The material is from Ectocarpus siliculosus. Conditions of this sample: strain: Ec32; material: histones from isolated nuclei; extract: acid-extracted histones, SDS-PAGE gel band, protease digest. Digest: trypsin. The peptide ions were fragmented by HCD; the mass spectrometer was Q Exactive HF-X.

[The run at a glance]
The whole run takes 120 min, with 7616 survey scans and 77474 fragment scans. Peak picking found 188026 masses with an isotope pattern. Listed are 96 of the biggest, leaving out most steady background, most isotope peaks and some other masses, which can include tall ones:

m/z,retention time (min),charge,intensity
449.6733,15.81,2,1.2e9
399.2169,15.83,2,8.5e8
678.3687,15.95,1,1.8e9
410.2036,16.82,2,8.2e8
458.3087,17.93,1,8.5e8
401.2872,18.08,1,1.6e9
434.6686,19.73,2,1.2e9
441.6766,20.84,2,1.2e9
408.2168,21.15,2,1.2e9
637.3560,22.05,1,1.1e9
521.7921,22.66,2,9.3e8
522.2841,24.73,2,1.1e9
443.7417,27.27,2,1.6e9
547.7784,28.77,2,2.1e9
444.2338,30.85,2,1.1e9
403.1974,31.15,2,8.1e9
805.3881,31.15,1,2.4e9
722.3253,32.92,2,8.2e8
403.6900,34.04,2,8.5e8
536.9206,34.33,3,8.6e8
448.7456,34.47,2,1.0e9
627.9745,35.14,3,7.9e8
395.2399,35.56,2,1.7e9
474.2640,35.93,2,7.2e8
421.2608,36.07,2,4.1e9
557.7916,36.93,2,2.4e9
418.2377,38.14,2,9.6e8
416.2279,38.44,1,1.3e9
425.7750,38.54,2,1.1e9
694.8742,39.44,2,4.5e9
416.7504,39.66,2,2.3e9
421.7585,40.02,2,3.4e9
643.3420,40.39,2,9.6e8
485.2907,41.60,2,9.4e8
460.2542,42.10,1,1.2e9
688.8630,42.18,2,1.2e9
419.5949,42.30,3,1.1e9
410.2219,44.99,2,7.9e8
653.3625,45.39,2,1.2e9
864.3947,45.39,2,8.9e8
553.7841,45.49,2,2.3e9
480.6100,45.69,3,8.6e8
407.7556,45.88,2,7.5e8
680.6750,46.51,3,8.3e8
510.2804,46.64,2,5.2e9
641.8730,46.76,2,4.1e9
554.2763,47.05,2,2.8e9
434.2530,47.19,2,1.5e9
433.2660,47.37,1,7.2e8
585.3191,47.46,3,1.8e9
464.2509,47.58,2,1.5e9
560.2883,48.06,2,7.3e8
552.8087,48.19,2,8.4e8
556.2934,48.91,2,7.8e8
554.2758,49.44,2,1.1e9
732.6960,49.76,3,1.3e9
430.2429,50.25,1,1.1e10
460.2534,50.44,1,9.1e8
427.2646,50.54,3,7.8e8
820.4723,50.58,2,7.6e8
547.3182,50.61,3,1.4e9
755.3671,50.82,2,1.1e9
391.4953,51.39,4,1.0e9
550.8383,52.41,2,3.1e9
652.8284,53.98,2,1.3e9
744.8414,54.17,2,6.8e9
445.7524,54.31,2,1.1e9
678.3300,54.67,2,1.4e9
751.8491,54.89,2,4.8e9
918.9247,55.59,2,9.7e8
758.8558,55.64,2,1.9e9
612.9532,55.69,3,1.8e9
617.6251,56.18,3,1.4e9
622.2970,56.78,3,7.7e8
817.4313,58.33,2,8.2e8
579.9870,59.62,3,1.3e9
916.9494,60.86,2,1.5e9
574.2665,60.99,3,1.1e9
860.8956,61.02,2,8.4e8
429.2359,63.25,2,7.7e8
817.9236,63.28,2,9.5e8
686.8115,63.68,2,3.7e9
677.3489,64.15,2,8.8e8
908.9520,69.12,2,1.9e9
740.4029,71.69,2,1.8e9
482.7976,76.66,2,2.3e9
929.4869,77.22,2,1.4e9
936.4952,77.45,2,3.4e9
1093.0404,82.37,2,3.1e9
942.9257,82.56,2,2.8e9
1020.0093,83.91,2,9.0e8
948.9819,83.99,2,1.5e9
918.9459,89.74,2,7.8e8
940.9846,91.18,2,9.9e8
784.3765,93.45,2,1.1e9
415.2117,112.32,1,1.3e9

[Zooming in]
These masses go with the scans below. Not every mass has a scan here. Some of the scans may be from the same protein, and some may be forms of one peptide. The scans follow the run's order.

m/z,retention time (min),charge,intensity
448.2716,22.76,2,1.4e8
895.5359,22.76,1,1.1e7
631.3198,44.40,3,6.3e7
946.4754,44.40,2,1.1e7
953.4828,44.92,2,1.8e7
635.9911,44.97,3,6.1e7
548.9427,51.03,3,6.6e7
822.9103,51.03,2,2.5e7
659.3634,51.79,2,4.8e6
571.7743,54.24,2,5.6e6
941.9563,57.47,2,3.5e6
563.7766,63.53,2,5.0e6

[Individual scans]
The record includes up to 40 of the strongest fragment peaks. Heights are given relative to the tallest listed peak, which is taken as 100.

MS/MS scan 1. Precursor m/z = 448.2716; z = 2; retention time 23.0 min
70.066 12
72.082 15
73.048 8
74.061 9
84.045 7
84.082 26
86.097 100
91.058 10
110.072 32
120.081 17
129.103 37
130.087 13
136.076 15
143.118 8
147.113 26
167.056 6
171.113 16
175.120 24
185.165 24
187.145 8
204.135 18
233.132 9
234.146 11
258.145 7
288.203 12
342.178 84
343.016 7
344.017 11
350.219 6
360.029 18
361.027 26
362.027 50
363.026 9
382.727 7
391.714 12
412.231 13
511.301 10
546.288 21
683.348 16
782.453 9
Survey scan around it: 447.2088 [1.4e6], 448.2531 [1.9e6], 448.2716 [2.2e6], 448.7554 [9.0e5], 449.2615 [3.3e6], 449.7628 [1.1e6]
Annotation:
y1 +K	147.11
y3 +HQ	412.23
y4 +V	511.30
y7 +GTL	782.45
b2 +LG	171.11
y1-H2O	129.10
y1-NH3	130.09
y2-NH3	258.15
y7-H2O++	382.73
a2	143.12
int. LVH	350.22
imm V	72.08
imm T	74.06
imm Q-NH3	84.05
imm K-NH3	84.08
imm L/I	86.10
imm H	110.07
Candidate peptides:
#1 LGTLVHQK [99%]

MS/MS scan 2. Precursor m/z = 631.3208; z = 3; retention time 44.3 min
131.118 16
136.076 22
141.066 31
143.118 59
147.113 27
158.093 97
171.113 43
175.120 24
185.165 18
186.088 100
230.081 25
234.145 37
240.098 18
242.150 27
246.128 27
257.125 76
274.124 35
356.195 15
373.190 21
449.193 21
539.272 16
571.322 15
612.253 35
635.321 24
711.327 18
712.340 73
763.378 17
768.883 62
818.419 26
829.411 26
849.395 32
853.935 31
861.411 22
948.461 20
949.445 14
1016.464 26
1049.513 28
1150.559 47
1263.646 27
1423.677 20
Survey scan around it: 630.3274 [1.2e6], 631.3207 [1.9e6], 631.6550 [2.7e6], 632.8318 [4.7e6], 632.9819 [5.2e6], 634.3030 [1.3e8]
Annotation:
y1 +K	147.11
y2 +S	234.15
y7	849.40
y8 +V	948.46
y9 +T	1049.51
y10 +T	1150.56
y11 +L	1263.65
y12 +C[Carbamidomethyl]	1423.68
y12++	712.34
y13++ +I	768.88
y14++ +V	818.42
y15++ +A	853.94
b2 +NA	186.09
b3 +A	257.13
b4 +V	356.20
b3-NH3	240.10
a2	158.09
int. AV-CO	143.12
int. AV	171.11
int. AAV	242.15
int. IC[Carbamidomethyl]-CO	246.13
int. IC[Carbamidomethyl]	274.12
int. VIC[Carbamidomethyl]	373.19
Candidate peptides:
#1 NAAVIC[Carbamidomethyl]LTTVNKEDESK [99%]

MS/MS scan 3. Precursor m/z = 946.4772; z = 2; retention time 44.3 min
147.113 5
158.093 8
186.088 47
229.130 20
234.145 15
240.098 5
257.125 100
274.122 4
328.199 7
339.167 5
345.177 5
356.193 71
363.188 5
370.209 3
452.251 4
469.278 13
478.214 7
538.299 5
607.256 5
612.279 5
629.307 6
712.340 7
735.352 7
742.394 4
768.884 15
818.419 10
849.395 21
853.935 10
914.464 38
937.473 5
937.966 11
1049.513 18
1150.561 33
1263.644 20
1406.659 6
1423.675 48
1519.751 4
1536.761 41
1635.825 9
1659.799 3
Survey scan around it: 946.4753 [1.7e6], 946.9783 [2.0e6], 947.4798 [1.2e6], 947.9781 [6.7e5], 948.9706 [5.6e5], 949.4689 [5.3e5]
Same neutral mass as scan 2, at another charge and at about the same time. Shared peaks include that scan's y9, y10, y11, y12, y12++, y13++, y14++ and y15++.
Annotation:
y1 +K	147.11
y2 +S	234.15
y3 +E	363.19
y4 +D	478.21
y5 +E	607.26
y6 +K	735.35
y7 +N	849.40
y9 +TV	1049.51
y10 +T	1150.56
y11 +L	1263.64
y12 +C[Carbamidomethyl]	1423.68
y12++	712.34
y13 +I	1536.76
y13++	768.88
y14 +V	1635.83
y14++	818.42
y15++ +A	853.94
b2 +NA	186.09
b3 +A	257.13
b4 +V	356.19
b5 +I	469.28
b6 +C[Carbamidomethyl]	629.31
b7 +L	742.39
y3-H2O	345.18
y12-NH3	1406.66
b3-NH3	240.10
b4-NH3	339.17
b5-NH3	452.25
b6-NH3	612.28
a2	158.09
a3	229.13
a4	328.20
precursor-H2O++	937.47
precursor-NH3++	937.97
int. IC[Carbamidomethyl]	274.12
Candidate peptides:
#1 NAAVIC[Carbamidomethyl]LTTVNKEDESK [99%]

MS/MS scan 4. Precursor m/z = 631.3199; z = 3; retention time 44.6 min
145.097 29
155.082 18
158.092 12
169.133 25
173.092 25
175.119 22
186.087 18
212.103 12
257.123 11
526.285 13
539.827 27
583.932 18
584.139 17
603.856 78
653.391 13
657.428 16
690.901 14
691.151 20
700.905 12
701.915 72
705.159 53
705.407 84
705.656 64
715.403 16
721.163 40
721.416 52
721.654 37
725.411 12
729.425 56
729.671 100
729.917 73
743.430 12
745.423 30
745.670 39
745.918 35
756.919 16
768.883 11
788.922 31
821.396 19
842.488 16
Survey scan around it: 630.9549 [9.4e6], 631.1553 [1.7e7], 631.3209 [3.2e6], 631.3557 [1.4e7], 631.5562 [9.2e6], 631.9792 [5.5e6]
The same neutral mass as scan 3, in a different charge state and at about the same time. The peaks in common include that scan's b2, b3 and y13++.
Annotation:
y13++	768.88
b2 +NA	186.09
b3 +A	257.12
y3-H2O++	173.09
b15-NH3++	821.40
a2	158.09
Candidate peptides:
#1 NAAVIC[Carbamidomethyl]LTTVNKEDESK [60%]

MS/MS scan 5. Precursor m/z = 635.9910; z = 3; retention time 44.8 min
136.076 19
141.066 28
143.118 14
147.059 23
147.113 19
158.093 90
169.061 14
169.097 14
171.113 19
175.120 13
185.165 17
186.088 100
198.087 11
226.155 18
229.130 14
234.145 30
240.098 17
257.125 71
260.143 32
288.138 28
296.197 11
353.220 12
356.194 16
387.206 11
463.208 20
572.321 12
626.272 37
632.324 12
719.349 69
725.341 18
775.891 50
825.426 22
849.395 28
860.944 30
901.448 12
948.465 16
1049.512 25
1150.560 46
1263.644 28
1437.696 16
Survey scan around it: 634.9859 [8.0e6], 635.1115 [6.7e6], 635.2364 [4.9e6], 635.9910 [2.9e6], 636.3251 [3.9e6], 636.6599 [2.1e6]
Relative to scan 2, the neutral mass is about 14.01 Da heavier. The peaks in common include that scan's b4, y1, y2, y7, y8, y9, y10 and y11. Shifted by that mass, divided by the ion's charge: scan 2's y12 to 1437.70, y12++ to 719.35, y13++ to 775.89, y14++ to 825.43, y15++ to 860.94.
Annotation:
y1 +K	147.11
y2 +S	234.15
y7	849.40
y8 +V	948.47
y9 +T	1049.51
y10 +T	1150.56
y11 +L	1263.64
y11++	632.32
y12 +C[Propionamide]	1437.70
y12++	719.35
y13++ +I	775.89
y14++ +V	825.43
y15++ +A	860.94
b2 +NA	186.09
b3 +A	257.13
b4 +V	356.19
b2-NH3	169.06
b3-NH3	240.10
a2	158.09
a3	229.13
int. AV-CO	143.12
int. AV	171.11
int. IC[Propionamide]-CO	260.14
int. IC[Propionamide]	288.14
int. VIC[Propionamide]	387.21
Candidate peptides:
#1 NAAVIC[Propionamide]LTTVNKEDESK [90%]

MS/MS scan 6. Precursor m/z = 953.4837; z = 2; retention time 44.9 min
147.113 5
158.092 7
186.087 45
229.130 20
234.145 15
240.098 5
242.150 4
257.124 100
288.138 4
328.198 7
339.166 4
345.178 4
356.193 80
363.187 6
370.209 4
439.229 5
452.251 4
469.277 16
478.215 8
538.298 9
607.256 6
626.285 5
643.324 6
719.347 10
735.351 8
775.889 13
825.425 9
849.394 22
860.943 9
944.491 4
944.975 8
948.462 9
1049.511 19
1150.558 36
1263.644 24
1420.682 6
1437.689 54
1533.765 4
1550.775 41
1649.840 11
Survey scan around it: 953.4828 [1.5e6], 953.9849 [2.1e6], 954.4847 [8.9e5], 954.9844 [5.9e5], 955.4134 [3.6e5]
Same neutral mass as scan 5, at another charge and at about the same time. Shared peaks include that scan's y9, y10, y11, y12, y12++, y13++, y14++ and y15++.
Annotation:
y1 +K	147.11
y2 +S	234.15
y3 +E	363.19
y4 +D	478.22
y5 +E	607.26
y6 +K	735.35
y7 +N	849.39
y8 +V	948.46
y9 +T	1049.51
y10 +T	1150.56
y11 +L	1263.64
y12 +C[Propionamide]	1437.69
y12++	719.35
y13 +I	1550.78
y13++	775.89
y14 +V	1649.84
y14++	825.43
y15++ +A	860.94
b2 +NA	186.09
b3 +A	257.12
b4 +V	356.19
b5 +I	469.28
b6 +C[Propionamide]	643.32
y3-H2O	345.18
b3-NH3	240.10
b4-NH3	339.17
b5-NH3	452.25
a2	158.09
a3	229.13
a4	328.20
precursor-NH3++	944.98
int. AAV	242.15
int. IC[Propionamide]	288.14
Candidate peptides:
#1 NAAVIC[Propionamide]LTTVNKEDESK [90%]

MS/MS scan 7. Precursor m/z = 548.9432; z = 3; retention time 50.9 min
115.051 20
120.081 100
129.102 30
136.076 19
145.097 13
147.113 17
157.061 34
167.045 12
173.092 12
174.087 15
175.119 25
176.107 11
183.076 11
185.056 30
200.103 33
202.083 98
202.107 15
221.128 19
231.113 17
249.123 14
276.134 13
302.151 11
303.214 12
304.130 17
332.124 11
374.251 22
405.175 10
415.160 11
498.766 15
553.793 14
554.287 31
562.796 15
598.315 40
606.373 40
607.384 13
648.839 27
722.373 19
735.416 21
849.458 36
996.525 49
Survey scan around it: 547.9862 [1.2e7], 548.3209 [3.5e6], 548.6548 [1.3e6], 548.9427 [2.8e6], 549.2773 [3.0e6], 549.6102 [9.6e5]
Annotation:
y1 +K	147.11
y2 +R	303.21
y5 +GFV	606.37
y6 +E	735.42
y7 +N	849.46
y8 +F	996.53
y8++	498.77
y9++ +Q	562.80
y10++ +A	598.32
y11++ +T	648.84
y12++ +F	722.37
b2 +SN	202.08
y1-H2O	129.10
y9-H2O++	553.79
y9-NH3++	554.29
b2-NH3	185.06
b3-NH3	332.12
a2	174.09
int. TA-CO	145.10
int. TA	173.09
int. AQ	200.10
int. FT-CO	221.13
int. FT-H2O	231.11
int. FT	249.12
int. QF	276.13
imm F	120.08
Candidate peptides:
#1 SNFTAQFNEGFVRK [99%]

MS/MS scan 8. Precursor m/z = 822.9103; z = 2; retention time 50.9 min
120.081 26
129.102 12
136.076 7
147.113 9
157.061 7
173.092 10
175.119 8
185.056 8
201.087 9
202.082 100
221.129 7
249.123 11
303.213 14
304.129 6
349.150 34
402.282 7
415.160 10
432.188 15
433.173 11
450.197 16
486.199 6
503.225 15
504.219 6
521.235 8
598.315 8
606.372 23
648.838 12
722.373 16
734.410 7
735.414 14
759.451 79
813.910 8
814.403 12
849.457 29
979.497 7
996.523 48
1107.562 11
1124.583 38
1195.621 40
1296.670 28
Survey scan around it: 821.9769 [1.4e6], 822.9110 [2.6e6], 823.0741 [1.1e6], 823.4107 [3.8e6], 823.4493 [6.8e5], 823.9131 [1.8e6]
Same neutral mass as scan 7, at another charge and at about the same time. Recurring here: scan 7's y2, y5, y6, y7, y8, y10++, y11++ and y12++.
Annotation:
y1 +K	147.11
y2 +R	303.21
y3 +V	402.28
y5 +GF	606.37
y6 +E	735.41
y7 +N	849.46
y8 +F	996.52
y9 +Q	1124.58
y10 +A	1195.62
y10++	598.32
y11 +T	1296.67
y11++	648.84
y12++ +F	722.37
b2 +SN	202.08
b3 +F	349.15
b4 +T	450.20
b5 +A	521.24
y1-H2O	129.10
y8-NH3	979.50
y9-NH3	1107.56
b2-NH3	185.06
b4-H2O	432.19
b4-NH3	433.17
b5-H2O	503.23
precursor-H2O++	813.91
precursor-NH3++	814.40
int. TA	173.09
int. FT-CO	221.13
int. FT	249.12
imm F	120.08
Candidate peptides:
#1 SNFTAQFNEGFVRK [99%]

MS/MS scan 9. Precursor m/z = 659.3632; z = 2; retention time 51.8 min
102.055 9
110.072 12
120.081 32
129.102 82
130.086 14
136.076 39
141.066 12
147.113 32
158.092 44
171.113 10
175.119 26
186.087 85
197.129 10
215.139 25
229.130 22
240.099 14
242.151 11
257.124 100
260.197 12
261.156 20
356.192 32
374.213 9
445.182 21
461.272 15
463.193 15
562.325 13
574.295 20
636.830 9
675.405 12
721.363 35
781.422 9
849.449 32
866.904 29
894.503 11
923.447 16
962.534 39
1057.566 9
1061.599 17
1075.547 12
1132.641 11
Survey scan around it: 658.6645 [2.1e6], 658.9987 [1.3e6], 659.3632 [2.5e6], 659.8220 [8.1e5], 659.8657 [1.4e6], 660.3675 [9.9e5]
Against scan 5, this peptide measures about 588.24 Da lighter. Shared peaks include scan 5's b2, b3, b4 and y1. Moved by the same mass: that scan's y7 to 261.16 (y2 here), y9 to 461.27 (y4 here), y10 to 562.33 (y5 here), y11 to 675.41 (y6 here), y12 to 849.45 (y7 here).
Annotation:
y1 +K	147.11
y2 +N	261.16
y4 +TV	461.27
y5 +T	562.33
y6 +L	675.41
y7 +C[Propionamide]	849.45
y8 +I	962.53
y9 +V	1061.60
y10 +A	1132.64
b2 +NA	186.09
b3 +A	257.12
b4 +V	356.19
b10	1057.57
y1-H2O	129.10
y1-NH3	130.09
b3-NH3	240.10
a2	158.09
a3	229.13
int. AV	171.11
int. LT-H2O	197.13
int. LT	215.14
int. AAV	242.15
Candidate peptides:
#1 NAAVIC[Propionamide]LTTVNK [90%]

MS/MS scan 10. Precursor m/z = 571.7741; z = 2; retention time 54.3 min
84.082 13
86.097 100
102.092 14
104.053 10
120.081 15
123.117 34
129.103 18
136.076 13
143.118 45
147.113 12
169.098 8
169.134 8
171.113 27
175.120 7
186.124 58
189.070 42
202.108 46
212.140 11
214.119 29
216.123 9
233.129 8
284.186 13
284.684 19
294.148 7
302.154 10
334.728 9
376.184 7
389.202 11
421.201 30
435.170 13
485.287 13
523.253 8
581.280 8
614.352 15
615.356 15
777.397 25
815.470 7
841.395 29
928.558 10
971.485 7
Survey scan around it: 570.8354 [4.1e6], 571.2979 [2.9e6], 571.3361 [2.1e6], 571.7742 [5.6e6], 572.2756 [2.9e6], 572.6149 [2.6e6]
Annotation:
y1 +K	147.11
y2 +M[Oxidation]	294.15
y4 +C[Propionamide]I	581.28
y6 +PY	841.40
y6++	421.20
b2 +MG	189.07
b3 +I	302.15
y1-H2O	129.10
y6-CH4SO	777.40
y6-CH4SO++	389.20
int. PYC[Propionamide]	435.17
imm K-NH3	84.08
imm L/I	86.10
imm M	104.05
imm Y	136.08
Candidate peptides:
#1 MGIPYC[Propionamide]IM[Oxidation]K [75%]

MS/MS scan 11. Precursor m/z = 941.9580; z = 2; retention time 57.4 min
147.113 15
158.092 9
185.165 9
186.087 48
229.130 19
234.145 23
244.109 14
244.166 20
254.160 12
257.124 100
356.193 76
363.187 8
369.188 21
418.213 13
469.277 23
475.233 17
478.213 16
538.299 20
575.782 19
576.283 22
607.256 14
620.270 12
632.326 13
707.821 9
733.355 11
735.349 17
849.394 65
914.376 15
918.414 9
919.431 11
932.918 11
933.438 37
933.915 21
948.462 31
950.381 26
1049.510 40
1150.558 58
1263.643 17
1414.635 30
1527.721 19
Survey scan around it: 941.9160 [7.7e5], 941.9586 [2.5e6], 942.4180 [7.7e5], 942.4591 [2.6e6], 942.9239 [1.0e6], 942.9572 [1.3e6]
Relative to scan 3, this peptide measures about 9.04 Da lighter. Shared peaks include that scan's y3, y4, y5, y6, y7, y9, y10 and y11. Moved by the same mass, divided by the ion's charge: scan 3's b6 to 620.27, b7 to 733.36, y12 to 1414.64, y12++ to 707.82, y13 to 1527.72.
Annotation:
y1 +K	147.11
y2 +S	234.15
y3 +E	363.19
y4 +D	478.21
y5 +E	607.26
y6 +K	735.35
y7 +N	849.39
y8 +V	948.46
y9 +T	1049.51
y10 +T	1150.56
y10++	575.78
y11 +L	1263.64
y11++	632.33
y12 +C[Trioxidation]	1414.64
y12++	707.82
y13 +I	1527.72
b2 +NA	186.09
b3 +A	257.12
b4 +V	356.19
b5 +I	469.28
b6 +C[Trioxidation]	620.27
b7 +L	733.36
a2	158.09
a3	229.13
precursor-NH3++	933.44
y10++ iso1	576.28
Candidate peptides:
#1 NAAVIC[Trioxidation]LTTVNKEDESK [90%]

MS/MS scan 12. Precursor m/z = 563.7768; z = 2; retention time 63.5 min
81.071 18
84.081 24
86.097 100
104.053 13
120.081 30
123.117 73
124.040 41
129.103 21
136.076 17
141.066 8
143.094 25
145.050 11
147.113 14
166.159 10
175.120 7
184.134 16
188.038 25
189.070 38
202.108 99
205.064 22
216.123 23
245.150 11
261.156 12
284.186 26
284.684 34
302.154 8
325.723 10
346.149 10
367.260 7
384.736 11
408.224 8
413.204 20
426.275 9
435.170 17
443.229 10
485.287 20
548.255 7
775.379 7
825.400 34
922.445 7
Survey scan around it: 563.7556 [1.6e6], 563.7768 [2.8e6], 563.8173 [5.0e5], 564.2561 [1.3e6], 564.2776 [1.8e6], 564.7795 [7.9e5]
Annotation:
y1 +K	147.11
y6	825.40
y6++	413.20
b2 +MG	189.07
b3 +I	302.15
y1-H2O	129.10
y4-NH3	548.26
int. PYC[Propionamide]	435.17
imm K-NH3	84.08
imm L/I	86.10
imm M	104.05
imm Y	136.08
Candidate peptides:
#1 MGIPYC[Propionamide]IMK [30%]

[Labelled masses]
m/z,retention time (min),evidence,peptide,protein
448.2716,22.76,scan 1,LGTLVHQK,60S ribosomal protein L7a (D8LN40)
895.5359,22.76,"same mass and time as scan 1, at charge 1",LGTLVHQK,60S ribosomal protein L7a (D8LN40)
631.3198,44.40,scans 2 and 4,NAAVIC[Carbamidomethyl]LTTVNKEDESK,60S ribosomal protein L7a (D8LN40)
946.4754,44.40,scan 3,NAAVIC[Carbamidomethyl]LTTVNKEDESK,60S ribosomal protein L7a (D8LN40)
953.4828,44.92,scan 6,NAAVIC[Propionamide]LTTVNKEDESK,60S ribosomal protein L7a (D8LN40)
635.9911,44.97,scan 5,NAAVIC[Propionamide]LTTVNKEDESK,60S ribosomal protein L7a (D8LN40)
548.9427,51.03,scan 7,SNFTAQFNEGFVRK,60S ribosomal protein L7a (D8LN40)
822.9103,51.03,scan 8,SNFTAQFNEGFVRK,60S ribosomal protein L7a (D8LN40)
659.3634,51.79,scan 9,NAAVIC[Propionamide]LTTVNK,60S ribosomal protein L7a (D8LN40)
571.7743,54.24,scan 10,MGIPYC[Propionamide]IM[Oxidation]K (uncertain),"60S ribosomal protein L7a (D8LN40), if the peptide is right"
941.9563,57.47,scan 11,NAAVIC[Trioxidation]LTTVNKEDESK,60S ribosomal protein L7a (D8LN40)
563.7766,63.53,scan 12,MGIPYC[Propionamide]IMK (only a guess),"60S ribosomal protein L7a (D8LN40), if the peptide is right"

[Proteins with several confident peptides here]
- Scans 1, 2, 3, 5, 6, 7, 8, 9 and 11: 4 peptides of 60S ribosomal protein L7a (Esi_0043_0040, D8LN40). These scans cover residues 182-206 and 212-225 of its 256 residues. Scans 4, 10 and 12 may belong here too.